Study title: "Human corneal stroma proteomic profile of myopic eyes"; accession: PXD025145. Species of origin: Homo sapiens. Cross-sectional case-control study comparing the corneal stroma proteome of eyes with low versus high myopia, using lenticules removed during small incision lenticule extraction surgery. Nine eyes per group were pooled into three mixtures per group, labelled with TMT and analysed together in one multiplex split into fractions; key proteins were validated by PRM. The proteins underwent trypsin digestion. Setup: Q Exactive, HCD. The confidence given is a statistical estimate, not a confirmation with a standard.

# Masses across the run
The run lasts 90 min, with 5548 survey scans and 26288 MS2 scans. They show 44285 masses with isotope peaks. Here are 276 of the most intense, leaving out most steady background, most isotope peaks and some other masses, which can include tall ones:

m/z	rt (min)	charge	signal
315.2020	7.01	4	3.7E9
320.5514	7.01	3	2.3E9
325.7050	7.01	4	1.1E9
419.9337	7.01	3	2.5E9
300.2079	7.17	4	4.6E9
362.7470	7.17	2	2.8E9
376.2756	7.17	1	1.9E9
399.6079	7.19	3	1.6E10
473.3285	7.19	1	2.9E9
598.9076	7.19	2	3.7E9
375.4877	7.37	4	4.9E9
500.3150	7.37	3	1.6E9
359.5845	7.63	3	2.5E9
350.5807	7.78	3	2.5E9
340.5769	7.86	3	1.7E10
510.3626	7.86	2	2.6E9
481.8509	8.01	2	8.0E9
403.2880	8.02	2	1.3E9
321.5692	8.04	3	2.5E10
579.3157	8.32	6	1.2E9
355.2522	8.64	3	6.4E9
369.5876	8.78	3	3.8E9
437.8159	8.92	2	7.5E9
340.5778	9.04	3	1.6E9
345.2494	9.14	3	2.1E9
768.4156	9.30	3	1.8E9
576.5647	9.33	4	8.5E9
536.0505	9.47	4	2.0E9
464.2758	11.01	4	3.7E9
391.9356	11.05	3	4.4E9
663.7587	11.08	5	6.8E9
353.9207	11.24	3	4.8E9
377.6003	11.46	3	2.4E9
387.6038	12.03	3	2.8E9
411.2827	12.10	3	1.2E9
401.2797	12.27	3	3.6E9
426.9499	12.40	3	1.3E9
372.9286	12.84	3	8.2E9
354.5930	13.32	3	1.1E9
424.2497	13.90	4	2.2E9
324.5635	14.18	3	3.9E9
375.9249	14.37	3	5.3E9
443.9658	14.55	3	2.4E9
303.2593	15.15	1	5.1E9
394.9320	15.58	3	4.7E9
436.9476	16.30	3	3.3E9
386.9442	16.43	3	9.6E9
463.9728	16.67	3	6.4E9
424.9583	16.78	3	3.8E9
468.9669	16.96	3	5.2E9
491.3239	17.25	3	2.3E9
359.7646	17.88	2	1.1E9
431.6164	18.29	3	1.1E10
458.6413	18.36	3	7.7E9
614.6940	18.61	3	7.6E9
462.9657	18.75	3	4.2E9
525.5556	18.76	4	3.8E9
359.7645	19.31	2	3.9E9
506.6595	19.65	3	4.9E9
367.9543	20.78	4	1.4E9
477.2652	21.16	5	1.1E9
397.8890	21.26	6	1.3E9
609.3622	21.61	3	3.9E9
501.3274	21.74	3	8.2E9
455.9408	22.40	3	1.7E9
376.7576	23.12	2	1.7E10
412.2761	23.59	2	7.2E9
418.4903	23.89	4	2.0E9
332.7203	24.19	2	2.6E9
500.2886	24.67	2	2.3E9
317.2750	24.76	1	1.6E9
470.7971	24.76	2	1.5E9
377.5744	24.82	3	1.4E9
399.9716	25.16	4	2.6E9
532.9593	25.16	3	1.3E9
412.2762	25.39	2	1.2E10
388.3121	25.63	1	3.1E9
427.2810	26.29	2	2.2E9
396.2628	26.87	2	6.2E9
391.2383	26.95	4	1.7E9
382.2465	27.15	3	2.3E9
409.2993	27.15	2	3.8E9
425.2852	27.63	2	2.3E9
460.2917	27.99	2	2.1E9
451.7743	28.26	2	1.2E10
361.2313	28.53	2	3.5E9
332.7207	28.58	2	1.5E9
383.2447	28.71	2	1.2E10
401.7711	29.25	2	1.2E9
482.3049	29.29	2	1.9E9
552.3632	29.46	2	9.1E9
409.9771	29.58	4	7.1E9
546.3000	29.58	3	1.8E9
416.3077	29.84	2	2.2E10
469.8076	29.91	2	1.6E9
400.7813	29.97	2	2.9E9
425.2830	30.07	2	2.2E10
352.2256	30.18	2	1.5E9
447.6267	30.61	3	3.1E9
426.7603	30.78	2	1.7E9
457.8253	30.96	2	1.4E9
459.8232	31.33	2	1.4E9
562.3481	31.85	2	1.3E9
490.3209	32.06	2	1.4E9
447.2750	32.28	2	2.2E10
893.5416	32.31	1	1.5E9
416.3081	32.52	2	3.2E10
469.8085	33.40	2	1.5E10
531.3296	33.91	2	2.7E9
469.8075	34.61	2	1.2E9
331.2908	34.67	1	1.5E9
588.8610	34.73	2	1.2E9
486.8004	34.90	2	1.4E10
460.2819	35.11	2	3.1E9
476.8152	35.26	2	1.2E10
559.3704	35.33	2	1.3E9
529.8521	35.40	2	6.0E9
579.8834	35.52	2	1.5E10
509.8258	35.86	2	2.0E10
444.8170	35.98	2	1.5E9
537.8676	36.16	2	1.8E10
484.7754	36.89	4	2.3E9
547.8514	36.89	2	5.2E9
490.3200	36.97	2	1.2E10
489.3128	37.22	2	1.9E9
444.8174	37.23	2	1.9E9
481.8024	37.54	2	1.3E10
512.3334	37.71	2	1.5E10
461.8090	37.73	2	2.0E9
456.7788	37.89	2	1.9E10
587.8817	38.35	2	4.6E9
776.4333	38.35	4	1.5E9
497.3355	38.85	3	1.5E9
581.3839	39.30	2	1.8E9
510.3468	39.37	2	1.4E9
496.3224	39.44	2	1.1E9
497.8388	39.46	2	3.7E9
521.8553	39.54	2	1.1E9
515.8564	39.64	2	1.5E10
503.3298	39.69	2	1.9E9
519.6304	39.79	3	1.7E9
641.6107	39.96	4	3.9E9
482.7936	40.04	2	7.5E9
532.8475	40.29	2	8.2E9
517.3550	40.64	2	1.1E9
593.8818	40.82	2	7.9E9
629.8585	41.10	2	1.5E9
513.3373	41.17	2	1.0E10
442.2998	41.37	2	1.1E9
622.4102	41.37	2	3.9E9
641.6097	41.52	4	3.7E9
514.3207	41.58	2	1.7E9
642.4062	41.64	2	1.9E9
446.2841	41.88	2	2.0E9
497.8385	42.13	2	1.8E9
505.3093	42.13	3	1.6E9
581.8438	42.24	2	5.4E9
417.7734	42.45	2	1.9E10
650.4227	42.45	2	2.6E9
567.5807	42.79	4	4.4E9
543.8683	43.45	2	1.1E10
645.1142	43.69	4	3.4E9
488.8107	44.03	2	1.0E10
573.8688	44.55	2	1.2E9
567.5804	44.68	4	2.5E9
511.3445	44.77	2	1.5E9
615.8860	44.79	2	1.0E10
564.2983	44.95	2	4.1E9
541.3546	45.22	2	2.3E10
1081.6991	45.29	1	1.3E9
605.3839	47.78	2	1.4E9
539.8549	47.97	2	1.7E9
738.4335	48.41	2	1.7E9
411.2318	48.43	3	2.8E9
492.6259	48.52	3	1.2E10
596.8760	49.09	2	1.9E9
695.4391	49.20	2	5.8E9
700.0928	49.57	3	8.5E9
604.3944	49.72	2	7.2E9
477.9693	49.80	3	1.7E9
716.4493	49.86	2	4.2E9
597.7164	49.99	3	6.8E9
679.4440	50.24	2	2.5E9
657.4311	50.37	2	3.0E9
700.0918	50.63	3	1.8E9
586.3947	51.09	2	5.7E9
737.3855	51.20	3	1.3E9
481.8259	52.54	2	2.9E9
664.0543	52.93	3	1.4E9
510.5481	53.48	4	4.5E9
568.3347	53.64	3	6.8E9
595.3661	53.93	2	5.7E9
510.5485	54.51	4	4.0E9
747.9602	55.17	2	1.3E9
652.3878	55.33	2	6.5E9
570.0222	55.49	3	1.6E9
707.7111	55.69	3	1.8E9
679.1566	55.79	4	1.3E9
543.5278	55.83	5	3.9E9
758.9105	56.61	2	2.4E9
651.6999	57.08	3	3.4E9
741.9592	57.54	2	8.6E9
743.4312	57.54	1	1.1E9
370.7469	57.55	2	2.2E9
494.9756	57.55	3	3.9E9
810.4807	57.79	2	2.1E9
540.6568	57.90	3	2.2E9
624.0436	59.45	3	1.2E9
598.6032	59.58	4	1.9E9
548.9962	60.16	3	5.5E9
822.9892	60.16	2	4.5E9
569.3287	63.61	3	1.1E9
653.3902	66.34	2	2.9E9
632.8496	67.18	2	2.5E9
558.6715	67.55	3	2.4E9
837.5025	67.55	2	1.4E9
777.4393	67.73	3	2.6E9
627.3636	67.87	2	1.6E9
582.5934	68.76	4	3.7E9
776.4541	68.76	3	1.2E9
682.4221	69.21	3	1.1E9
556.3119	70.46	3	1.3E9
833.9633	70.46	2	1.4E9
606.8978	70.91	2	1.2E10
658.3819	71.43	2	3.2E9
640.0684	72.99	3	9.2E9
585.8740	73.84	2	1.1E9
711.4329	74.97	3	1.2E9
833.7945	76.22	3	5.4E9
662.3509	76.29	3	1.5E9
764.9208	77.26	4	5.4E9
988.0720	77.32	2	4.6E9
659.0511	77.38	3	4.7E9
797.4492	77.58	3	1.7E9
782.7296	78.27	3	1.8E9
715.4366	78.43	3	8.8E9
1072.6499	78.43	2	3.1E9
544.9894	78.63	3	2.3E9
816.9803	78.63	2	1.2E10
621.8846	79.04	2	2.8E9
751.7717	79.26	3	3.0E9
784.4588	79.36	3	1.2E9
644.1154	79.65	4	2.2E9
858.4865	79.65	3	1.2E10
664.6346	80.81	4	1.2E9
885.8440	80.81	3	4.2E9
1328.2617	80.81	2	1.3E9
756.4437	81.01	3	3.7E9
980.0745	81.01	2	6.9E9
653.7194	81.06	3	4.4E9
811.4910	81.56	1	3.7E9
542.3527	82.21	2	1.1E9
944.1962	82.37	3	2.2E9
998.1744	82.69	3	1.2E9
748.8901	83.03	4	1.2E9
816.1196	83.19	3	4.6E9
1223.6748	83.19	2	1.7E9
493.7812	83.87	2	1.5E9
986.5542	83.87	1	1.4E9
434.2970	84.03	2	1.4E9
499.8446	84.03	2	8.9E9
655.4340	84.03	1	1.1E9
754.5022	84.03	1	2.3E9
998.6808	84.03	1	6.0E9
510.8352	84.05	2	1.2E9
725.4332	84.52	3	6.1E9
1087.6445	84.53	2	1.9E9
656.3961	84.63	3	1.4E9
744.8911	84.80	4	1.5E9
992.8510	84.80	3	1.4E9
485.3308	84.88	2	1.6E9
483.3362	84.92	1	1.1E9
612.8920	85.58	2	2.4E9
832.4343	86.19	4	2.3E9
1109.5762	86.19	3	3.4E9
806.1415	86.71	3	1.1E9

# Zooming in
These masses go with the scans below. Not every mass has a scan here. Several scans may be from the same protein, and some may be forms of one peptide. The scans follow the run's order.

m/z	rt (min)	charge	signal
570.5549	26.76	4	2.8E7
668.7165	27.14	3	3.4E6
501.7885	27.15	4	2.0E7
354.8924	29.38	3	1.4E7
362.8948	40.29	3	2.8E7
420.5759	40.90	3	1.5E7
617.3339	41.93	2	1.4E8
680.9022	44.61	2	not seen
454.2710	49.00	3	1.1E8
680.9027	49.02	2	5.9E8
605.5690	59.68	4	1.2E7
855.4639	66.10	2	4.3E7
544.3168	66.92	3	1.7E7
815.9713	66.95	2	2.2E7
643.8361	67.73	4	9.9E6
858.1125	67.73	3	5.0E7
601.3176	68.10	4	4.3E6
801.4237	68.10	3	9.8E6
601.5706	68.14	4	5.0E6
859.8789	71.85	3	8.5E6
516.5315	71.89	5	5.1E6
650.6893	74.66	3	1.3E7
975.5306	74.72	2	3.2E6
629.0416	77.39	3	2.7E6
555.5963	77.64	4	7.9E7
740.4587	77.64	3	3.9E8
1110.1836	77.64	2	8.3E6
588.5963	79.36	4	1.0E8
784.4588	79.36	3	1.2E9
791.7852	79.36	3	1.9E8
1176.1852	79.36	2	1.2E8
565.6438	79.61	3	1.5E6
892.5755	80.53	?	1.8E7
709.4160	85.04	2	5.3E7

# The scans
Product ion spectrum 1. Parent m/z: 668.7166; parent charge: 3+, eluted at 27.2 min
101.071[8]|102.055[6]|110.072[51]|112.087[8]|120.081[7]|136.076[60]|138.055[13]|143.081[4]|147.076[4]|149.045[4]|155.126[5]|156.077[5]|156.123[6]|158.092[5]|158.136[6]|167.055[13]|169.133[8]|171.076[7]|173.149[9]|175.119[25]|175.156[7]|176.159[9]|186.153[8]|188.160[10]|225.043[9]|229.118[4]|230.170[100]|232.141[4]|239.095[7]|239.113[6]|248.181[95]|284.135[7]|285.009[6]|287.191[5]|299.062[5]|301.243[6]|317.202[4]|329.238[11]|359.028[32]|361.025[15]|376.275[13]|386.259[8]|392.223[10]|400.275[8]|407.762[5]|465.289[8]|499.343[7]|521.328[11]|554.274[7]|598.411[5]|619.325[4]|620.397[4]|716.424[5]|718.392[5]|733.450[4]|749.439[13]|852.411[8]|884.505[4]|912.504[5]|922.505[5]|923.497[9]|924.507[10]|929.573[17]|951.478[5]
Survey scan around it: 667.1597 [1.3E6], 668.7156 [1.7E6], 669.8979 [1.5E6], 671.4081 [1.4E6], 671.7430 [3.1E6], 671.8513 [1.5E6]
Ions assigned: y1 (175.119), y5 (733.450), y7 (929.573), y7^2 (465.289), b2 (521.328), b3 (620.397), b4 (749.439), b5 (912.504), y1-NH3 (158.092), y5-NH3 (716.424), y6-H2O^2 (407.762), a5 (884.505), imm(E) (102.055), imm(R-NH3) (112.087), imm(Y) (136.076), tag ion (230.170)
Suggested sequence: YK(+229.16)VEYYPVSGGK(+229.16)R (near certain, 99%)

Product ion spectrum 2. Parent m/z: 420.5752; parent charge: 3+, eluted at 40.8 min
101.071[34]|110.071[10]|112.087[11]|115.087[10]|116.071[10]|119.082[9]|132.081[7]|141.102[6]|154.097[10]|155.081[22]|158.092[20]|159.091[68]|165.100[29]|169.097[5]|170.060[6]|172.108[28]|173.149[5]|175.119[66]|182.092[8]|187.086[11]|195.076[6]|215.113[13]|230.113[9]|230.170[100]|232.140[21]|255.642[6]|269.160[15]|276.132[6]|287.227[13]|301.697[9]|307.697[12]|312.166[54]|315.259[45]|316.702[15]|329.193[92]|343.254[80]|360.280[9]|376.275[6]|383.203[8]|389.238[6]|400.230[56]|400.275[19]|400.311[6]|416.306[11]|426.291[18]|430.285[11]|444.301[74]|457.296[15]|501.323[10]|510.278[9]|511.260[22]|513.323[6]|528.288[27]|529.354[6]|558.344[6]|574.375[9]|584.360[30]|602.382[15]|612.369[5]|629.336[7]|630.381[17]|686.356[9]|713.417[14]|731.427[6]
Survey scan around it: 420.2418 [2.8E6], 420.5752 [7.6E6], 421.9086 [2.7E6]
Ions assigned: y1 (175.119), y2 (232.140), y3 (329.193), y3^2 (165.100), y4 (400.230), y5 (528.288), y6 (629.336), b1 (343.254), b2 (444.301), b3 (630.381), b4 (731.427), y1-NH3 (158.092), y2-NH3 (215.113), y3-NH3 (312.166), y4-NH3 (383.203), y5-NH3 (511.260), b2-H2O (426.291), b3-H2O (612.369), b4-H2O (713.417), a1 (315.259), a2 (416.306), a3 (602.382), AP-CO internal (141.102), PG internal (155.081), AP internal (169.097), TQ internal (230.113), imm(Q) (101.071), imm(R-NH3) (112.087), imm(W) (159.091), tag ion (230.170)
Suggested sequence: (+229.16)-ITWTQAPGR at M+1 (near certain, 99%)

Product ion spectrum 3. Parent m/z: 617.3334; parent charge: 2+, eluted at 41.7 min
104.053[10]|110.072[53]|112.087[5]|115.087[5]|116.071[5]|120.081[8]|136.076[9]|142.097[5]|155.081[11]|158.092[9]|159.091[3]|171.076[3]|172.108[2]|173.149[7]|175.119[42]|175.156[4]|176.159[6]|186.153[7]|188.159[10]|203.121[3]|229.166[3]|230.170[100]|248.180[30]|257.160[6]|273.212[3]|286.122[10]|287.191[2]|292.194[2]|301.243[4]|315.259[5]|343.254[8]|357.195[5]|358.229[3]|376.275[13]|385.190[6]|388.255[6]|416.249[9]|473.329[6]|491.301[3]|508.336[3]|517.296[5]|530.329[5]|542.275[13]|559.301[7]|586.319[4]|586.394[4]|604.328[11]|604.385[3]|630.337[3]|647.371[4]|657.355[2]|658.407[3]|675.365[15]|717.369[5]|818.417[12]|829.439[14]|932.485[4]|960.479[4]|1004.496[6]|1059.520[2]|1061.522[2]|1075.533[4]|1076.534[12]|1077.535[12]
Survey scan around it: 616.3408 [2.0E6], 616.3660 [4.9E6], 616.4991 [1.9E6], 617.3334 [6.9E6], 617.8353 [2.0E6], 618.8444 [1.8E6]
Ions assigned: y1 (175.119), y5 (559.301), y6 (630.337), y7 (717.369), y8 (818.417), b1 (416.249), b2 (517.296), b3 (604.328), b4 (675.365), b6 (829.439), b7 (960.479), y1-NH3 (158.092), y2-NH3 (257.160), y5-NH3 (542.275), b3-H2O (586.319), b4-H2O (657.355), a1 (388.255), a4 (647.371), a7 (932.485), PGM internal (286.122), PGMV internal (385.190), imm(M) (104.053), imm(R-NH3) (112.087), imm(W) (159.091), tag ion (230.170)
Suggested sequence: (+229.16)-WTSAPGMVR (near certain, 99%)

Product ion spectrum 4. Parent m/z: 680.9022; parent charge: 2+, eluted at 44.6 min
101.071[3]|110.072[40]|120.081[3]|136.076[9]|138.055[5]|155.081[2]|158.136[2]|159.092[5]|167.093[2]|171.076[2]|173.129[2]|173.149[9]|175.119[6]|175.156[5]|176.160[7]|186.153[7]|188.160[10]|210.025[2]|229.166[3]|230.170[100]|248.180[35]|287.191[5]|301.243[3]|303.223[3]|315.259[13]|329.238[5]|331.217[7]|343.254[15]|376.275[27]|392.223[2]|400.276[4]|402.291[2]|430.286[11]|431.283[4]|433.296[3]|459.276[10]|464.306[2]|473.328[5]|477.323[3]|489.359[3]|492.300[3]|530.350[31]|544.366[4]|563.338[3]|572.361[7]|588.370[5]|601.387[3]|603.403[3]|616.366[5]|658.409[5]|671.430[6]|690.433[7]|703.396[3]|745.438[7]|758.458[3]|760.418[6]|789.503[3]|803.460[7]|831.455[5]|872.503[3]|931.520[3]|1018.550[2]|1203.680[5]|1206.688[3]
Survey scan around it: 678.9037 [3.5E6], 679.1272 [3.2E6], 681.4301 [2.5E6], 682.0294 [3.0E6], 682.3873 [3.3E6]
Ions assigned: y1 (376.275), y2 (433.296), y3 (530.350), y4 (601.387), y5 (658.409), y6 (745.438), y7 (931.520), y8 (1018.550), b1 (343.254), b2 (430.286), b3 (616.366), b4 (703.396), b5 (760.418), b6 (831.455), a1 (315.259), a2 (402.291), a3 (588.370), a6 (803.460), imm(W) (159.092), tag ion (230.170)
Suggested sequence: (+229.16)-LSWSGAPGK(+229.16) (near certain, 99%)

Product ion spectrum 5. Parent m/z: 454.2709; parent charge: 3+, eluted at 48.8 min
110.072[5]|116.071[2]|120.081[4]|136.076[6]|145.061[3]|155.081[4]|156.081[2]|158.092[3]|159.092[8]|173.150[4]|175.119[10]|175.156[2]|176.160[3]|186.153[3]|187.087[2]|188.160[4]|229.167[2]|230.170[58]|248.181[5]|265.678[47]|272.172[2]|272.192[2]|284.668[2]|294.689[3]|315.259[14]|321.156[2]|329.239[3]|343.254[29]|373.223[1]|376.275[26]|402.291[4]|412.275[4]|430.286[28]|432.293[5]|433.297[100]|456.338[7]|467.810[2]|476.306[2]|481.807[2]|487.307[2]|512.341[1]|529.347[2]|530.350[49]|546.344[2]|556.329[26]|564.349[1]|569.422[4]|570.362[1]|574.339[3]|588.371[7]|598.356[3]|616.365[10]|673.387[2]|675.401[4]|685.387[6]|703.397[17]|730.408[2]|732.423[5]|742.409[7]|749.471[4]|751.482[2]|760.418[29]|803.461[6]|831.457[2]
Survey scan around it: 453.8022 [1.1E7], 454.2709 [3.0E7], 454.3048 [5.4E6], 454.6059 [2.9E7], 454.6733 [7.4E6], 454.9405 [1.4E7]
The same neutral mass as scan 4, at another charge, but 4 min later. The peaks in common include scan 4's b2, b3, b4, b5, b6, y1, y2 and y3.
Ions assigned: y1 (376.275), y2 (433.297), y3 (530.350), y3^2 (265.678), y6^2 (373.223), b1 (343.254), b2 (430.286), b3 (616.365), b4 (703.397), b5 (760.418), b6 (831.457), y3-H2O (512.341), b2-H2O (412.275), b3-H2O (598.356), b4-H2O (685.387), b5-H2O (742.409), a1 (315.259), a2 (402.291), a3 (588.371), a4 (675.401), a5 (732.423), a6 (803.461), SG internal (145.061), PG internal (155.081), imm(W) (159.092), tag ion (230.170)
Suggested sequence: (+229.16)-LSWSGAPGK(+229.16) (near certain, 99%)

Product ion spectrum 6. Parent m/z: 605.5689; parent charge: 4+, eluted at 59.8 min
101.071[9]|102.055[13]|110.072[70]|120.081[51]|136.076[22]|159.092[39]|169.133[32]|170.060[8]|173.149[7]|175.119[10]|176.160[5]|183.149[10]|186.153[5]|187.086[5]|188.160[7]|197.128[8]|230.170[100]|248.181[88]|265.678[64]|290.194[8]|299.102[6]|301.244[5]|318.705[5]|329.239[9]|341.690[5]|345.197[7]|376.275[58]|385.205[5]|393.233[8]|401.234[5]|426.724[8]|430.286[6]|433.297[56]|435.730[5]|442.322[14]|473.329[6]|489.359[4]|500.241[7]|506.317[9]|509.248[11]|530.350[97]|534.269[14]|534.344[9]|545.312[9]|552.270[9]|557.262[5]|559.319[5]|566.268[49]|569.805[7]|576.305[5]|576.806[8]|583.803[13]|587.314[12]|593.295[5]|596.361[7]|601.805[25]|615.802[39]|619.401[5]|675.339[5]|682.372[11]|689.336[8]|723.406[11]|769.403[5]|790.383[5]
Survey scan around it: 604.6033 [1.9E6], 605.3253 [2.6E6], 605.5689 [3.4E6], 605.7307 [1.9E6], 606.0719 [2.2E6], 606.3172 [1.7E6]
Ions assigned: y1 (376.275), y2 (433.297), y3 (530.350), y3^2 (265.678), b1 (345.197), b3 (545.312), b4 (682.372), b4^2 (341.690), b5 (769.403), b5^2 (385.205), b6^2 (435.730), b7^2 (509.248), b8^2 (566.268), b9^2 (615.802), b10^2 (689.336), b6-H2O^2 (426.724), b7-H2O^2 (500.241), b8-H2O^2 (557.262), PV-CO internal (169.133), PV internal (197.128), imm(E) (102.055), imm(H) (110.072), imm(F) (120.081), imm(W) (159.092), tag ion (230.170)
Suggested sequence: (+229.16)-DVTHSTM(+15.99)NVFWEPVPGK(+229.16) at M+1 (near certain, 99%)

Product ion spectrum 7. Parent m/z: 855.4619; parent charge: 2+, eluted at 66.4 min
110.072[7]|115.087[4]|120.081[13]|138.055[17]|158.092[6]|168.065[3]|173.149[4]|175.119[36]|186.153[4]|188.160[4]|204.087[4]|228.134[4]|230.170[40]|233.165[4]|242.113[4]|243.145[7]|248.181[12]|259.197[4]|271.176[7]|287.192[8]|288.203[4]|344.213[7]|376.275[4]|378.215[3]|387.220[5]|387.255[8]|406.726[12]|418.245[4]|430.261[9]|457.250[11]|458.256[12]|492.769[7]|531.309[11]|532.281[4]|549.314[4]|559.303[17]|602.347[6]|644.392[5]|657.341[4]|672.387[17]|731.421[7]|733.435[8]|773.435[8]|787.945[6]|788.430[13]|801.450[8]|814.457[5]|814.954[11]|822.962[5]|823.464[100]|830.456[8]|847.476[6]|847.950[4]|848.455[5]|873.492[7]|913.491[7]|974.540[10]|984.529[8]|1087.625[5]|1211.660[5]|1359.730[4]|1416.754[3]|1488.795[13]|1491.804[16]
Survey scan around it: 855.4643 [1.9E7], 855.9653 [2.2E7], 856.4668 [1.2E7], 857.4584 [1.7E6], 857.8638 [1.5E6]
Ions assigned: y1 (175.119), y2 (288.203), y4 (549.314), y6 (733.435), b1 (287.192), b2 (344.213), b3 (458.256), b4 (559.303), b5 (672.387), b6 (773.435), b7 (830.456), y1-NH3 (158.092), y2-NH3 (271.176), y3-NH3 (418.245), y8-CH4SO (873.492), y9-CH4SO (974.540), y10-CH4SO (1087.625), y13-CH4SO (1359.730), b8-CH4SO (913.491), b9-CH4SO (984.529), b11-CH4SO (1211.660), a1 (259.197), a3 (430.261), a4 (531.309), a5 (644.392), prec-CH4SO^2 (823.464), imm(F) (120.081), tag ion (230.170)
Suggested sequence: (+229.16)-GGNTLTGM(+15.99)ALNFIR (near certain, 99%)

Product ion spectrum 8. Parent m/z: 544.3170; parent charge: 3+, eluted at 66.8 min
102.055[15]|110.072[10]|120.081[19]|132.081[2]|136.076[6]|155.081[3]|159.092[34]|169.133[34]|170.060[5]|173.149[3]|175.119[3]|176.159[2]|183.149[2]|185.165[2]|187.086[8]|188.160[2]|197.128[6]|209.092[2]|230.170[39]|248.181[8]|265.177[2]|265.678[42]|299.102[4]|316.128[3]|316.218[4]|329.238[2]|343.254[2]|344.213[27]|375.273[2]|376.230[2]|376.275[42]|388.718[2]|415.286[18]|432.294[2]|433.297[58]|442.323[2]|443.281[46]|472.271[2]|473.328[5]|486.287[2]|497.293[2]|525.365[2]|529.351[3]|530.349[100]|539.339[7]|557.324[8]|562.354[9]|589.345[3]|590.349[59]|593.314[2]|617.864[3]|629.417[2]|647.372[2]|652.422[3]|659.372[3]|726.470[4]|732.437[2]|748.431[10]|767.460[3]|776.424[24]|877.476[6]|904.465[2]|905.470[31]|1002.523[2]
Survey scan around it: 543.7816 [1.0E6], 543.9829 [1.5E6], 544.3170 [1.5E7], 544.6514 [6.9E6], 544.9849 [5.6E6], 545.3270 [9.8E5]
Ions assigned: y1 (376.275), y2 (433.297), y3 (530.349), y3^2 (265.678), y4 (629.417), y5 (726.470), b1 (344.213), b2 (443.281), b3 (590.349), b4 (776.424), b5 (905.470), b6 (1002.523), a1 (316.218), a2 (415.286), a3 (562.354), a4 (748.431), a5 (877.476), PG internal (155.081), PV-CO internal (169.133), PV internal (197.128), WE internal (316.128), imm(E) (102.055), imm(F) (120.081), imm(W) (159.092), tag ion (230.170)
Suggested sequence: (+229.16)-NVFWEPVPGK(+229.16) (near certain, 99%)

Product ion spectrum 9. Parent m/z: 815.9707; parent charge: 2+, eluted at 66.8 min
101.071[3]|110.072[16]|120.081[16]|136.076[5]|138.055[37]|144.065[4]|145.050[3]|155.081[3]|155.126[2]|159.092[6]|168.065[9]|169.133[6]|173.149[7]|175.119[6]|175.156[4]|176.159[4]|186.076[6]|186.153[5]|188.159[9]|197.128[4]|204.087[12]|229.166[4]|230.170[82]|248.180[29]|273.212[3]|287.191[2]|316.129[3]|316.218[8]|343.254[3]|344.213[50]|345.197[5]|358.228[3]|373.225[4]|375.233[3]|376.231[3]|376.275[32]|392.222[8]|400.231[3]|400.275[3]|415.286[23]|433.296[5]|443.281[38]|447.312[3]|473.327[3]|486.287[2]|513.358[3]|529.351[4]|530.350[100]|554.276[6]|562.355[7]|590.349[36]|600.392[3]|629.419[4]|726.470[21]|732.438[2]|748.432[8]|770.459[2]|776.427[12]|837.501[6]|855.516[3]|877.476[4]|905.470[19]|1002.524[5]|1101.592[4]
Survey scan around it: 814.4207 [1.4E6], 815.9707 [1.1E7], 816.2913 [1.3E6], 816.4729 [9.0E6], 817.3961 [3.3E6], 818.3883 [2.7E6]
Same neutral mass as scan 8, in a different charge state and at about the same time. Recurring here: scan 8's b4, b5, b6, y1, y2, y3, y4 and y5.
Ions assigned: y1 (376.275), y2 (433.296), y3 (530.350), y4 (629.419), y5 (726.470), y6 (855.516), b1 (344.213), b2 (443.281), b3 (590.349), b4 (776.427), b5 (905.470), b6 (1002.524), b7 (1101.592), y6-H2O (837.501), a1 (316.218), a2 (415.286), a3 (562.355), a4 (748.432), a5 (877.476), PG internal (155.081), PV-CO internal (169.133), PV internal (197.128), WE internal (316.129), imm(F) (120.081), imm(W) (159.092), tag ion (230.170)
Suggested sequence: (+229.16)-NVFWEPVPGK(+229.16) (near certain, 99%)

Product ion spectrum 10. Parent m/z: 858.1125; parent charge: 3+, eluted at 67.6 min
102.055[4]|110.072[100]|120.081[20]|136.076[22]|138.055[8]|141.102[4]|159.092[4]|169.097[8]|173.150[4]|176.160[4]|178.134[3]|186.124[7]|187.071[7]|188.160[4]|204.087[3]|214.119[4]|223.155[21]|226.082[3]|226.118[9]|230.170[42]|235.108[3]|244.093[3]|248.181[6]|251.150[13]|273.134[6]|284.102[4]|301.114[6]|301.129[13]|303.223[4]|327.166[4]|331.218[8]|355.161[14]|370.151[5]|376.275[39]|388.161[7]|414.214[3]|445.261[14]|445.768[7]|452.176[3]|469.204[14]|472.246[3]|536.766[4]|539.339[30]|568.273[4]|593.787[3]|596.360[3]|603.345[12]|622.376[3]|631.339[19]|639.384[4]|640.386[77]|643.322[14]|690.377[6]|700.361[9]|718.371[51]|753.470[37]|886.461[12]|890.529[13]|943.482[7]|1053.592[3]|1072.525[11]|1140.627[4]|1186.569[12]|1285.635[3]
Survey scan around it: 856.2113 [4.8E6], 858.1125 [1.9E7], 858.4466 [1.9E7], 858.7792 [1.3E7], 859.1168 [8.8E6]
Ions assigned: y1 (376.275), y2 (539.339), y3 (640.386), y4 (753.470), y5 (890.529), y5^2 (445.768), y6 (1053.592), y7 (1140.627), b1 (331.218), b2 (445.261), b3 (631.339), b4 (718.371), b6 (886.461), b7 (943.482), b8 (1072.525), b9 (1186.569), b10 (1285.635), y3-H2O (622.376), b4-H2O (700.361), a1 (303.223), a3 (603.345), a4 (690.377), PA-CO internal (141.102), PA internal (169.097), NV-CO internal (186.124), GE internal (187.071), NV internal (214.119), HI-CO internal (223.155), EN-H2O internal (226.082), PAG internal (226.118), FS internal (235.108), EN internal (244.093), HI internal (251.150), NW-CO internal (273.134), GEN internal (301.114), NW internal (301.129), PAGE internal (355.161), NWS-H2O internal (370.151), NWS internal (388.161), YHI internal (414.214), PAGEN internal (469.204), PAGENV internal (568.273), imm(E) (102.055), imm(H) (110.072), imm(F) (120.081), imm(Y) (136.076), imm(W) (159.092), tag ion (230.170)
Suggested sequence: (+229.16)-TNWSPAGENVFSYHITYK(+229.16) (near certain, 99%)

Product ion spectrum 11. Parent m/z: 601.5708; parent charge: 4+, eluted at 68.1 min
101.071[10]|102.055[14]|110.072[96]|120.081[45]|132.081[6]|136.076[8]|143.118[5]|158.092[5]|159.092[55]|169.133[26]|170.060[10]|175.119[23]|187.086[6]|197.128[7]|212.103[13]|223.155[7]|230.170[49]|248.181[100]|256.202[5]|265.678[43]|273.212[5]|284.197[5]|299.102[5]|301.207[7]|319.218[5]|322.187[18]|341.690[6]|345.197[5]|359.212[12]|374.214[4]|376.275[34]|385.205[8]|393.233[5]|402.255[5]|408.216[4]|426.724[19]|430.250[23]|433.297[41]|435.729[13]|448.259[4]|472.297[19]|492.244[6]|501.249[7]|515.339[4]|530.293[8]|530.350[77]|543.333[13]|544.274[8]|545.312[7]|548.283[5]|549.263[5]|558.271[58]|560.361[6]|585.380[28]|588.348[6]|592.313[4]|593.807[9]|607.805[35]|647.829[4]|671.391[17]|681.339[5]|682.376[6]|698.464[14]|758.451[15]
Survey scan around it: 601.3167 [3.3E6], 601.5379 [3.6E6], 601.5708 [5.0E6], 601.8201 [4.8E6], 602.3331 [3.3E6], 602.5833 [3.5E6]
Ions assigned: y1 (376.275), y2 (433.297), y3 (530.350), y3^2 (265.678), b1 (345.197), b3 (545.312), b4 (682.376), b4^2 (341.690), b5^2 (385.205), b6^2 (435.729), b7^2 (501.249), b8^2 (558.271), b9^2 (607.805), b10^2 (681.339), b6-H2O^2 (426.724), b7-H2O^2 (492.244), b8-H2O^2 (549.263), PV-CO internal (169.133), PV internal (197.128), imm(E) (102.055), imm(H) (110.072), imm(F) (120.081), imm(W) (159.092), tag ion (230.170)
Suggested sequence: (+229.16)-DVTHSTMNVFWEPVPGK(+229.16) at M+1 (near certain, 99%)

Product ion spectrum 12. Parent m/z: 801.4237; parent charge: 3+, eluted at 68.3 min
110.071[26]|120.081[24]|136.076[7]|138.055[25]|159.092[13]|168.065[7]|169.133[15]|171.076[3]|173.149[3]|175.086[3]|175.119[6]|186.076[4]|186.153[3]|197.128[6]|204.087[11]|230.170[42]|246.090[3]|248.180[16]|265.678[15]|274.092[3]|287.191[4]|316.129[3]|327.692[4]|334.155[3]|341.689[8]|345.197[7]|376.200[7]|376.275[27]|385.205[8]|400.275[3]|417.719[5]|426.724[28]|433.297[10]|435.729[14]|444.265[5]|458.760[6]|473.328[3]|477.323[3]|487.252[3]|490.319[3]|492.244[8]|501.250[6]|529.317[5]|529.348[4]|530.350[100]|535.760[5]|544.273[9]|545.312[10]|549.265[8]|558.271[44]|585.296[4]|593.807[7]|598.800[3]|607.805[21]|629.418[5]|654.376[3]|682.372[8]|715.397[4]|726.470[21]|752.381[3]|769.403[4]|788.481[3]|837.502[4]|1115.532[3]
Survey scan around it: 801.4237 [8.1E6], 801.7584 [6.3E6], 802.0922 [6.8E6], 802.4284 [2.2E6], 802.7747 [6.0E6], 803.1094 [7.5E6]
Against scan 8, the neutral mass is about 771.32 Da heavier. Shared peaks include scan 8's y1, y2, y3, y3^2, y4 and y5. Moved by the same mass: scan 8's b1 to 1115.532 (b8 here).
Ions assigned: y1 (376.275), y2 (433.297), y3 (530.350), y3^2 (265.678), y4 (629.418), y5 (726.470), b1 (345.197), b2 (444.265), b3 (545.312), b4 (682.372), b4^2 (341.689), b5 (769.403), b5^2 (385.205), b6^2 (435.729), b7^2 (501.250), b8 (1115.532), b8^2 (558.271), b9^2 (607.805), y6-H2O (837.502), b5-H2O^2 (376.200), b6-H2O^2 (426.724), b7-H2O^2 (492.244), b8-H2O^2 (549.265), b9-H2O^2 (598.800), a4 (654.376), PV-CO internal (169.133), PV internal (197.128), MN internal (246.090), WE internal (316.129), FW internal (334.155), imm(H) (110.071), imm(F) (120.081), imm(W) (159.092), tag ion (230.170)
Suggested sequence: (+229.16)-DVTHSTMNVFWEPVPGK(+229.16) (near certain, 99%)

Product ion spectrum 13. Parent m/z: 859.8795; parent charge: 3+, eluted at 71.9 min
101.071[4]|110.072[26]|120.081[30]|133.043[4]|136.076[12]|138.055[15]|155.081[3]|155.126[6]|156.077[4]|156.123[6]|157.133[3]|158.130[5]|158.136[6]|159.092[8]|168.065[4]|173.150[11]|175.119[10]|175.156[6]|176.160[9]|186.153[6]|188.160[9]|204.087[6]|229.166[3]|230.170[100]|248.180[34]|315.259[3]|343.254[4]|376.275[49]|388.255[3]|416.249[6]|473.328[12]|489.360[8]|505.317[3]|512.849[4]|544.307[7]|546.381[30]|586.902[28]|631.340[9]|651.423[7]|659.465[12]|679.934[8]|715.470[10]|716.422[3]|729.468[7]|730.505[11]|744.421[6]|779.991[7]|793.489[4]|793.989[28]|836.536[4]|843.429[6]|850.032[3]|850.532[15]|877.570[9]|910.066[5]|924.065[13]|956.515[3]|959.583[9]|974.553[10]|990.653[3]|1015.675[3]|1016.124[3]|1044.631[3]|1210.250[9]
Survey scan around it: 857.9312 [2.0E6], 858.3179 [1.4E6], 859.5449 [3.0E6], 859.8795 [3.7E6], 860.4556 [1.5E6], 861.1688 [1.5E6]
Ions assigned: y1 (376.275), y2 (489.360), y3 (546.381), y4 (659.465), y5 (730.505), y6 (877.570), y7 (990.653), b4^2 (586.902), b5^2 (651.423), b6^2 (679.934), b7^2 (729.468), b8^2 (793.989), b9^2 (850.532), b10^2 (924.065), b11^2 (959.583), b12^2 (1016.124), b13^2 (1044.631), imm(F) (120.081), tag ion (230.170)
Suggested sequence: (+229.16)-K(+229.16)LK(+229.16)DEGVELFAIGIK(+229.16) at M+1 (near certain, 99%)

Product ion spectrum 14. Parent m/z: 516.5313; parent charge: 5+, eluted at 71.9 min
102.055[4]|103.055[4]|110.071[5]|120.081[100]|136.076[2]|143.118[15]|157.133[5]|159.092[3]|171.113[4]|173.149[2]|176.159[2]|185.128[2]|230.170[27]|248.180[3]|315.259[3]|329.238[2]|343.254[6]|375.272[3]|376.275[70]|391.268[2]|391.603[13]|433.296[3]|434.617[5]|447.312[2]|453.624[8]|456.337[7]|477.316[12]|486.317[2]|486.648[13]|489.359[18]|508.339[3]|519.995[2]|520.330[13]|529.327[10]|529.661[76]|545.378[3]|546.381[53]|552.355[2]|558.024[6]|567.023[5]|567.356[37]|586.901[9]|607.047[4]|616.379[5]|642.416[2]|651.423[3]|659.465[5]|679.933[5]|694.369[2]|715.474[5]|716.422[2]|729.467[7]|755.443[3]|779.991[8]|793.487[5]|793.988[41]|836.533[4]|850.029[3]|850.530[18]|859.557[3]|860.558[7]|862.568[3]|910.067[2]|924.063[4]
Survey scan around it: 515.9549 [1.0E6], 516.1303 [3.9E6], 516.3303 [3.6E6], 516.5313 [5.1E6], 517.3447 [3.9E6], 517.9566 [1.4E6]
Ions assigned: y1 (376.275), y2 (489.359), y3 (546.381), y4 (659.465), b4^2 (586.901), b4^3 (391.603), b5^2 (651.423), b5^3 (434.617), b6^2 (679.933), b6^3 (453.624), b7^2 (729.467), b7^3 (486.648), b8^2 (793.988), b8^3 (529.661), b9^2 (850.530), b9^3 (567.356), b10^2 (924.063), b10^3 (616.379), b5-H2O^2 (642.416), IG-CO internal (143.118), AI-CO internal (157.133), IG internal (171.113), AI internal (185.128), imm(E) (102.055), imm(F) (120.081), tag ion (230.170)
Suggested sequence: (+229.16)-K(+229.16)LK(+229.16)DEGVELFAIGIK(+229.16) at M+2 (near certain, 99%)

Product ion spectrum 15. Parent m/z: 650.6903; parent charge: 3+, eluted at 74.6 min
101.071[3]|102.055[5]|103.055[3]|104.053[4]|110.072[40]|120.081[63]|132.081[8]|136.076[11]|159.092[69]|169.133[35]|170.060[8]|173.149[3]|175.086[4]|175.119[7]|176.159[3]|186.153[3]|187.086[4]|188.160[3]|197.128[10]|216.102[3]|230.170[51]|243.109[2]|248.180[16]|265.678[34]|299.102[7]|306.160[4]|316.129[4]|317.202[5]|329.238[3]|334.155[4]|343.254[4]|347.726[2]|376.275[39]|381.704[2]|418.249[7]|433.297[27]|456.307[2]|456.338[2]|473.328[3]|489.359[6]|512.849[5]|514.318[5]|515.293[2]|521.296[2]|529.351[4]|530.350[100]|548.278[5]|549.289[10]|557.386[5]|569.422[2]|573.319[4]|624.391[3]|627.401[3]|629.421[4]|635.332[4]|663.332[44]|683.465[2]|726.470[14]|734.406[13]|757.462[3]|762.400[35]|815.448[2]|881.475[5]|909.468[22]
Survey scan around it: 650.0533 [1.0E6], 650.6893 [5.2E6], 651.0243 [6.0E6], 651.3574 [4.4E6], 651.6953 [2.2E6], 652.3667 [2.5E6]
Relative to scan 8, the neutral mass is about 319.12 Da heavier. Recurring here: scan 8's y1, y2, y3, y3^2, y4 and y5. Shifted by that mass: scan 8's b1 to 663.332 (b4 here), b2 to 762.400 (b5 here), b3 to 909.468 (b6 here).
Ions assigned: y1 (376.275), y2 (433.297), y3 (530.350), y3^2 (265.678), y4 (629.421), y5 (726.470), y7^2 (521.296), b1 (317.202), b2 (418.249), b3 (549.289), b4 (663.332), b5 (762.400), b6 (909.468), a5 (734.406), a6 (881.475), PV-CO internal (169.133), PV internal (197.128), FW-CO internal (306.160), WE internal (316.129), FW internal (334.155), imm(E) (102.055), imm(M) (104.053), imm(F) (120.081), imm(W) (159.092), tag ion (230.170)
Suggested sequence: (+229.16)-STMNVFWEPVPGK(+229.16) (near certain, 99%)

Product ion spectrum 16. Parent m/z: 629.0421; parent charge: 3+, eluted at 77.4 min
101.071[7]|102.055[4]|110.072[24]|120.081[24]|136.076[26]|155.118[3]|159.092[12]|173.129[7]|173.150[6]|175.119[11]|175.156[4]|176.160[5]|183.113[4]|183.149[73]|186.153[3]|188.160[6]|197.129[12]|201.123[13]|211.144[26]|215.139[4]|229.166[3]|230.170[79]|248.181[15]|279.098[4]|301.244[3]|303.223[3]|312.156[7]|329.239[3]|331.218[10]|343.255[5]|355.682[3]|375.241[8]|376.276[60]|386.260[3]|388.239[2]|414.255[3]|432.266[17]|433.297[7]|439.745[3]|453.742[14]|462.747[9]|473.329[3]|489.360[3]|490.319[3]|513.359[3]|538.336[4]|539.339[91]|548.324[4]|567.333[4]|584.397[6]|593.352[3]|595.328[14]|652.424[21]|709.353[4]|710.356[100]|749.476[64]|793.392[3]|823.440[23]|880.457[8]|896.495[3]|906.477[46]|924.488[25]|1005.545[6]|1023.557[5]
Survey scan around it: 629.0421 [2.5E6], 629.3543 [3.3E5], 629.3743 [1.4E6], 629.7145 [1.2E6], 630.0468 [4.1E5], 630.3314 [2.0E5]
Ions assigned: y1 (376.276), y2 (539.339), y3 (652.424), y4 (749.476), y4^2 (375.241), b1 (331.218), b2 (432.266), b3 (595.328), b4 (710.356), b5 (823.440), b6 (924.488), b7 (1023.557), b2-H2O (414.255), b6-H2O (906.477), b7-H2O (1005.545), a1 (303.223), a3 (567.333), a6 (896.495), TV-CO internal (173.129), TV-H2O internal (183.113), LP-CO internal (183.149), IT-H2O internal (197.129), TV internal (201.123), LP internal (211.144), IT internal (215.139), YD internal (279.098), imm(Y) (136.076), tag ion (230.170)
Suggested sequence: (+229.16)-TTYDITVLPIYK(+229.16) (near certain, 99%)

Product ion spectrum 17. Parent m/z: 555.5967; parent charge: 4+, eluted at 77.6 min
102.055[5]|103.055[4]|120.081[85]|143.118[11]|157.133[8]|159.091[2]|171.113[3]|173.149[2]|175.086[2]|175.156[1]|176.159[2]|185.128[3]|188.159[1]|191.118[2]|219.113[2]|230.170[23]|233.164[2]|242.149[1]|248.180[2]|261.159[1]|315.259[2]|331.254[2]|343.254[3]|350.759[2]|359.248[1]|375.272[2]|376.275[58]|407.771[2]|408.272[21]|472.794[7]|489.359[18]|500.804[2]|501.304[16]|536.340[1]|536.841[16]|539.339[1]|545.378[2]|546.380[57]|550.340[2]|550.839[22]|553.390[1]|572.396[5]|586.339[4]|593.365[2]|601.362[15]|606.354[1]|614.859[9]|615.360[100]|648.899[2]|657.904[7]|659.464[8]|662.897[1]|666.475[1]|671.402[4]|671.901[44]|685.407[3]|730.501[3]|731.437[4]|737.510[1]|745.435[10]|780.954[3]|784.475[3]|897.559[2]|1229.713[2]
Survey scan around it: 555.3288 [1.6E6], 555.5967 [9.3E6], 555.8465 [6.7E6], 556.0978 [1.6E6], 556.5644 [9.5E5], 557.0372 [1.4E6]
Ions assigned: y1 (376.275), y2 (489.359), y3 (546.380), y4 (659.464), y5 (730.501), b1 (343.254), b2^2 (350.759), b3^2 (408.272), b4^2 (472.794), b5^2 (501.304), b6^2 (550.839), b7 (1229.713), b7^2 (615.360), b8^2 (671.901), b9^2 (745.435), b10^2 (780.954), y1-NH3 (359.248), b7-H2O^2 (606.354), b8-H2O^2 (662.897), a1 (315.259), IG-CO internal (143.118), AI-CO internal (157.133), IG internal (171.113), AI internal (185.128), FA-CO internal (191.118), FA internal (219.113), LF-CO internal (233.164), AIG internal (242.149), LF internal (261.159), imm(E) (102.055), imm(F) (120.081), tag ion (230.170)
Suggested sequence: (+229.16)-LK(+229.16)DEGVELFAIGIK(+229.16) (near certain, 99%)

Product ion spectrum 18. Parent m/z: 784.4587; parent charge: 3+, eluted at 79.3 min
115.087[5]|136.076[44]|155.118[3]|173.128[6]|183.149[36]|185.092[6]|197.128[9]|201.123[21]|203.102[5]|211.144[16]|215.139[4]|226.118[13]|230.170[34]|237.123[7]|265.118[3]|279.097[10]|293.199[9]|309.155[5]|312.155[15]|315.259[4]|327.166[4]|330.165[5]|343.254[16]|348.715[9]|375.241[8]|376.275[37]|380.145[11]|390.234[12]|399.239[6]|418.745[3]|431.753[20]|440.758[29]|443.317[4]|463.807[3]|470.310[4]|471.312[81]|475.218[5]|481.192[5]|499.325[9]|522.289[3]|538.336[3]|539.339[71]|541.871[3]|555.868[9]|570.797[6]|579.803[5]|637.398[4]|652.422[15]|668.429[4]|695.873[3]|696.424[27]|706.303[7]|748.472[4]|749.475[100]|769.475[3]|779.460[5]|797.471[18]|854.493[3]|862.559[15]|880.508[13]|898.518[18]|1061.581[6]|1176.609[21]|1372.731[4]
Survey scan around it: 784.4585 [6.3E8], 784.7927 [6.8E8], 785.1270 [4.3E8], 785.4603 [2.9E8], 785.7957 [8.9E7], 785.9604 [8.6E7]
Against scan 16, this peptide measures about 466.25 Da heavier. Recurring here: that scan's y1, y2, y3, y4 and y4^2. Shifted by that mass: scan 16's b1 to 797.471 (b5 here), b2 to 898.518 (b6 here), b3 to 1061.581 (b7 here), b4 to 1176.609 (b8 here).
Ions assigned: y1 (376.275), y2 (539.339), y3 (652.422), y4 (749.475), y4^2 (375.241), y5 (862.559), b1 (343.254), b2 (471.312), b4 (696.424), b5 (797.471), b6 (898.518), b7 (1061.581), b8 (1176.609), b5-H2O (779.460), b6-H2O (880.508), b10-H2O (1372.731), a1 (315.259), a2 (443.317), a4 (668.429), a5 (769.475), TV-CO internal (173.128), LP-CO internal (183.149), TT-H2O internal (185.092), IT-H2O internal (197.128), TV internal (201.123), TT internal (203.102), LP internal (211.144), IT internal (215.139), QP internal (226.118), TY-CO internal (237.123), TY internal (265.118), YD internal (279.097), PQT-H2O internal (309.155), DIT-H2O internal (312.155), PQT internal (327.166), DIT internal (330.165), TYD internal (380.145), TTYD internal (481.192), PQTTYD internal (706.303), imm(Y) (136.076), tag ion (230.170)
Suggested sequence: (+229.16)-LQPQTTYDITVLPIYK(+229.16) (near certain, 99%)

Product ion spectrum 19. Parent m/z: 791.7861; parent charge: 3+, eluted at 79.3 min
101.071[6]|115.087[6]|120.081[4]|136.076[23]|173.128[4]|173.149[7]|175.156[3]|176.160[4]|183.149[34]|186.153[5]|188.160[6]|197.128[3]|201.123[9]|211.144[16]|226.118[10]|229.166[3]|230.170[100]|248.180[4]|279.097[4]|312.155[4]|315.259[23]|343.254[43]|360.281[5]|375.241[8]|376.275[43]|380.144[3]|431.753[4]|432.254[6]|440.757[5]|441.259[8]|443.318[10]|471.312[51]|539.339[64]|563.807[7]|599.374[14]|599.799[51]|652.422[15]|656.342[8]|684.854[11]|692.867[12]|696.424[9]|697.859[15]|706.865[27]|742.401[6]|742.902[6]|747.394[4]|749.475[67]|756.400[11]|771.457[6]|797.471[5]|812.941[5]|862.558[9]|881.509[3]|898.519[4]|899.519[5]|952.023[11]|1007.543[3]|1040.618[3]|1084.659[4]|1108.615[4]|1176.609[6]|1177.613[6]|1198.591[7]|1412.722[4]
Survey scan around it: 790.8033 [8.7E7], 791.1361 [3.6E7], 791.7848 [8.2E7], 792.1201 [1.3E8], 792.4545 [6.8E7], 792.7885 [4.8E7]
Ions assigned: nothing assigned
Suggested sequence: unknown

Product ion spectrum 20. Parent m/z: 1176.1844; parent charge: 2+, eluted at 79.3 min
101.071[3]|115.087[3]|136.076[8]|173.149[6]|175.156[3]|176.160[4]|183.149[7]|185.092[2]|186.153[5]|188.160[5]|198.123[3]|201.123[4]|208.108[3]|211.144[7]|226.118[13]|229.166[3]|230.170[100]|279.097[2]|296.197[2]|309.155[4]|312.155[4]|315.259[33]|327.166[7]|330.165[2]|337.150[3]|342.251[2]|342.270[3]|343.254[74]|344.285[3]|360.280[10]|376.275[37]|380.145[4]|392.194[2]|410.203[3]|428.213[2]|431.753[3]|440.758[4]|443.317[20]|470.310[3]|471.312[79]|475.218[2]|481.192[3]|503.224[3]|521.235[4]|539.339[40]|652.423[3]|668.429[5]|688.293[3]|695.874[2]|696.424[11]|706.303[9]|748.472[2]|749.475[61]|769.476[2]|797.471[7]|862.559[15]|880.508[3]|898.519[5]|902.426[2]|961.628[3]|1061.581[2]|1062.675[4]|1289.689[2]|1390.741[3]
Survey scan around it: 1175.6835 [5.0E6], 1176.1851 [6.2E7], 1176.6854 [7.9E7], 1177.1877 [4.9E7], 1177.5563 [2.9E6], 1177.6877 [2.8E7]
The same neutral mass as scan 18, at another charge and at about the same time. Shared peaks include that scan's b5, b6, b7, y1, y2, y3, y4 and y5.
Ions assigned: y1 (376.275), y2 (539.339), y3 (652.423), y4 (749.475), y5 (862.559), y6 (961.628), y7 (1062.675), b1 (343.254), b2 (471.312), b4 (696.424), b5 (797.471), b6 (898.519), b7 (1061.581), b9 (1289.689), b10 (1390.741), b6-H2O (880.508), a1 (315.259), a2 (443.317), a4 (668.429), a5 (769.476), LP-CO internal (183.149), QP-CO internal (198.123), TV internal (201.123), LP internal (211.144), QP internal (226.118), YD internal (279.097), PQT-H2O internal (309.155), DIT-H2O internal (312.155), PQT internal (327.166), DIT internal (330.165), TYD internal (380.145), PQTT internal (428.213), TTYD internal (481.192), PQTTYD internal (706.303), imm(Q) (101.071), imm(Y) (136.076), tag ion (230.170)
Suggested sequence: (+229.16)-LQPQTTYDITVLPIYK(+229.16) (near certain, 99%)

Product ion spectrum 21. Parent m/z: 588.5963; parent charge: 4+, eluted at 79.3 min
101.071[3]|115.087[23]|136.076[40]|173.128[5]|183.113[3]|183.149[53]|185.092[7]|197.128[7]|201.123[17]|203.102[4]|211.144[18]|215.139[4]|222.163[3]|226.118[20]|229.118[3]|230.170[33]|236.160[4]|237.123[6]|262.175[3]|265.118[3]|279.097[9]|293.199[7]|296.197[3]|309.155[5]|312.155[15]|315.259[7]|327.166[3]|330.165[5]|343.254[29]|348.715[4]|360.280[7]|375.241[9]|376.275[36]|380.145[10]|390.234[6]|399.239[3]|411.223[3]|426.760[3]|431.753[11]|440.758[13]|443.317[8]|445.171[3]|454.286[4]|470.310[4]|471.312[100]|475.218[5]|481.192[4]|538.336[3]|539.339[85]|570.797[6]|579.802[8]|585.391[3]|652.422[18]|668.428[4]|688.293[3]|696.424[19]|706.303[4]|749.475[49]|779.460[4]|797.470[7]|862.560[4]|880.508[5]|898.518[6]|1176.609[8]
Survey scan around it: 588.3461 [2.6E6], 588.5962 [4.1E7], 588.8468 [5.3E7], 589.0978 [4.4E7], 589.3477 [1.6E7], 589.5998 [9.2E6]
The same neutral mass as scan 18, at another charge and at about the same time. Shared peaks include scan 18's b6, b8, y1, y2, y3, y4, y4^2 and y5.
Ions assigned: y1 (376.275), y2 (539.339), y3 (652.422), y4 (749.475), y4^2 (375.241), y5 (862.560), b1 (343.254), b2 (471.312), b4 (696.424), b5 (797.470), b6 (898.518), b8 (1176.609), b2-NH3 (454.286), b5-H2O (779.460), b6-H2O (880.508), a1 (315.259), a2 (443.317), a4 (668.428), TV-CO internal (173.128), TV-H2O internal (183.113), LP-CO internal (183.149), TT-H2O internal (185.092), IT-H2O internal (197.128), TV internal (201.123), TT internal (203.102), LP internal (211.144), IT internal (215.139), QP internal (226.118), DI internal (229.118), TY-CO internal (237.123), TY internal (265.118), YD internal (279.097), PQT-H2O internal (309.155), DIT-H2O internal (312.155), PQT internal (327.166), DIT internal (330.165), TYD internal (380.145), TTYD internal (481.192), PQTTYD internal (706.303), imm(Q) (101.071), imm(Y) (136.076), tag ion (230.170)
Suggested sequence: (+229.16)-LQPQTTYDITVLPIYK(+229.16) (near certain, 99%)

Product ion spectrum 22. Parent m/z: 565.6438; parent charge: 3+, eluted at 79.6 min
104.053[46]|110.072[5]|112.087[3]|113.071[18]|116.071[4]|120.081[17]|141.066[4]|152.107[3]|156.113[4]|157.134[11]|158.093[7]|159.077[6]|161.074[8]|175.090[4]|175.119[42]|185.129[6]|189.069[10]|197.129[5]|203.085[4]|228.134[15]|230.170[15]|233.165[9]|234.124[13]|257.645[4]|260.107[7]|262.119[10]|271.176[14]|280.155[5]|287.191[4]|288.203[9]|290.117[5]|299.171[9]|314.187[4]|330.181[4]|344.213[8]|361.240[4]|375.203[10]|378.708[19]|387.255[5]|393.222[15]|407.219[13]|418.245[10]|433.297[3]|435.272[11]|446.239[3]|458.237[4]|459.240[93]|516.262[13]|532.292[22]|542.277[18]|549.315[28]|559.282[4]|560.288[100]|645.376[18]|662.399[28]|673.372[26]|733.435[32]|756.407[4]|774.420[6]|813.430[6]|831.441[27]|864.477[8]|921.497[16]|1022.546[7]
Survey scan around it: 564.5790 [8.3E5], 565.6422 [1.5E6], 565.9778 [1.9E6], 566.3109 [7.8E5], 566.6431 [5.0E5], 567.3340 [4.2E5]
Against scan 7, the neutral mass is about 15.00 Da lighter. Recurring here: scan 7's b1, b2, y1, y2, y4 and y6.
Ions assigned: y1 (175.119), y2 (288.203), y3 (435.272), y4 (549.315), y5 (662.399), y6 (733.435), y7 (864.477), y8 (921.497), y9 (1022.546), b1 (287.191), b2 (344.213), b3 (459.240), b4 (560.288), b5 (673.372), b6 (774.420), b7 (831.441), y1-NH3 (158.093), y2-NH3 (271.176), y3-NH3 (418.245), y4-NH3 (532.292), y5-NH3 (645.376), b4-H2O (542.277), b6-H2O (756.407), b7-H2O (813.430), TG-H2O internal (141.066), AL-CO internal (157.134), TG internal (159.077), GM-CO internal (161.074), MA-CO internal (175.090), AL internal (185.129), GM internal (189.069), MA internal (203.085), LN internal (228.134), NF-CO internal (234.124), GMA internal (260.107), NF internal (262.119), TGM internal (290.117), ALN internal (299.171), LNF internal (375.203), ALNF internal (446.239), imm(M) (104.053), imm(R-NH3) (112.087), imm(F) (120.081), tag ion (230.170)
Suggested sequence: (+229.16)-GGN(+0.98)TLTGMALNFIR (near certain, 99%)

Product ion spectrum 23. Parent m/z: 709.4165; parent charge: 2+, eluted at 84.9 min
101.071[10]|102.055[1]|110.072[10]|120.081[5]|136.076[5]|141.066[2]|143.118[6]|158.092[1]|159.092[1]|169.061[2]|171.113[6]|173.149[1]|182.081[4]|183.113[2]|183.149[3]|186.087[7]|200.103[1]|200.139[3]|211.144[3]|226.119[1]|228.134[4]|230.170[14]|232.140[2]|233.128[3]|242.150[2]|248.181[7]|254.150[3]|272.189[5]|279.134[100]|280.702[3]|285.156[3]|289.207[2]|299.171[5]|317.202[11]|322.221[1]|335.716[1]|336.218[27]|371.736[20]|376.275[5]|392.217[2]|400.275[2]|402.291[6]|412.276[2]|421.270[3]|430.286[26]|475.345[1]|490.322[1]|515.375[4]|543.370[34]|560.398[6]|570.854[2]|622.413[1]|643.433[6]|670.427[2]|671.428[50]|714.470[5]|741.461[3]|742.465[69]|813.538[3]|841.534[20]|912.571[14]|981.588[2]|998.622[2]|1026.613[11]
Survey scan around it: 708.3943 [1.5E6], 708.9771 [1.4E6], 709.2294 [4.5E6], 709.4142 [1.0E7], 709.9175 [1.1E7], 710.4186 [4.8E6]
Ions assigned: y1 (182.081), y2 (279.134), y3 (392.217), b1 (317.202), b2 (430.286), b3 (543.370), b4 (671.428), b5 (742.465), b6 (841.534), b7 (912.571), b8 (1026.613), b2-H2O (412.276), a1 (289.207), a2 (402.291), a3 (515.375), a4 (643.433), a5 (714.470), a6 (813.538), a8 (998.622), AV-CO internal (143.118), AN-CO internal (158.092), AV internal (171.113), LP-CO internal (183.149), AN internal (186.087), QA internal (200.103), NL-CO internal (200.139), LP internal (211.144), NL internal (228.134), LQ internal (242.150), VAN internal (285.156), QAV internal (299.171), imm(Q) (101.071), imm(Y) (136.076), tag ion (230.170)
Suggested sequence: (+229.16)-SLLQAVANLPY (near certain, 99%)

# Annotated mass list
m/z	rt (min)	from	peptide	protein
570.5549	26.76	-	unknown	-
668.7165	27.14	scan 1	YK(+229.16)VEYYPVSGGK(+229.16)R	COL12A1
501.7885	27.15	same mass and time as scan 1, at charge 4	YK(+229.16)VEYYPVSGGK(+229.16)R	COL12A1
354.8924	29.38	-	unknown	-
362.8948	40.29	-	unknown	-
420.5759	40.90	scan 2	(+229.16)-ITWTQAPGR at M+1	COL12A1
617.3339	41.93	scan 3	(+229.16)-WTSAPGMVR	COL12A1
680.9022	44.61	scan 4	(+229.16)-LSWSGAPGK(+229.16)	COL12A1
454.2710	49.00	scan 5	(+229.16)-LSWSGAPGK(+229.16)	COL12A1
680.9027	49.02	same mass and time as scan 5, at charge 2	(+229.16)-LSWSGAPGK(+229.16)	COL12A1
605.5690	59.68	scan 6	(+229.16)-DVTHSTM(+15.99)NVFWEPVPGK(+229.16) at M+1	COL12A1
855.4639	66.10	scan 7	(+229.16)-GGNTLTGM(+15.99)ALNFIR	COL12A1
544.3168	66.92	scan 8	(+229.16)-NVFWEPVPGK(+229.16)	COL12A1
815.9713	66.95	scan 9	(+229.16)-NVFWEPVPGK(+229.16)	COL12A1
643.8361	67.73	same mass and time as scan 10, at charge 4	(+229.16)-TNWSPAGENVFSYHITYK(+229.16)	COL12A1
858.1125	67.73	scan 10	(+229.16)-TNWSPAGENVFSYHITYK(+229.16)	COL12A1
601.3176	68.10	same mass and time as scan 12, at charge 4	(+229.16)-DVTHSTMNVFWEPVPGK(+229.16)	COL12A1
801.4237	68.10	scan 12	(+229.16)-DVTHSTMNVFWEPVPGK(+229.16)	COL12A1
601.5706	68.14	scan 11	(+229.16)-DVTHSTMNVFWEPVPGK(+229.16) at M+1	COL12A1
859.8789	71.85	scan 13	(+229.16)-K(+229.16)LK(+229.16)DEGVELFAIGIK(+229.16) at M+1	COL12A1
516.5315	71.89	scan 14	(+229.16)-K(+229.16)LK(+229.16)DEGVELFAIGIK(+229.16) at M+2	COL12A1
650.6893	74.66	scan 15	(+229.16)-STMNVFWEPVPGK(+229.16)	COL12A1
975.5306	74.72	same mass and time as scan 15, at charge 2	(+229.16)-STMNVFWEPVPGK(+229.16)	COL12A1
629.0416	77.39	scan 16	(+229.16)-TTYDITVLPIYK(+229.16)	COL12A1
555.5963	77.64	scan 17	(+229.16)-LK(+229.16)DEGVELFAIGIK(+229.16)	COL12A1
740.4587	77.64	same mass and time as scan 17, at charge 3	(+229.16)-LK(+229.16)DEGVELFAIGIK(+229.16)	COL12A1
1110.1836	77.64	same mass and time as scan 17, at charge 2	(+229.16)-LK(+229.16)DEGVELFAIGIK(+229.16)	COL12A1
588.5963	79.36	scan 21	(+229.16)-LQPQTTYDITVLPIYK(+229.16)	COL12A1
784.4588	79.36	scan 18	(+229.16)-LQPQTTYDITVLPIYK(+229.16)	COL12A1
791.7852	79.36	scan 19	unknown	-
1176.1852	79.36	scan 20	(+229.16)-LQPQTTYDITVLPIYK(+229.16)	COL12A1
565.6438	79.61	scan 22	(+229.16)-GGN(+0.98)TLTGMALNFIR	COL12A1
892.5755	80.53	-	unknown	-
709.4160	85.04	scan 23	(+229.16)-SLLQAVANLPY	COL12A1

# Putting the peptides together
- Scans 1, 2, 3, 4, 5, 6, 7, 8, 9, 10, 11, 12, 13, 14, 15, 16, 17, 18, 20, 21, 22 and 23: 14 peptides of Collagen alpha-1(XII) chain (COL12A1, Q99715). These scans cover residues 650-667, 741-749, 832-840, 925-933, 1055-1070, 1261-1271, 1273-1286, 1322-1336, 1415-1427 and 1576-1592 of its 3063 residues.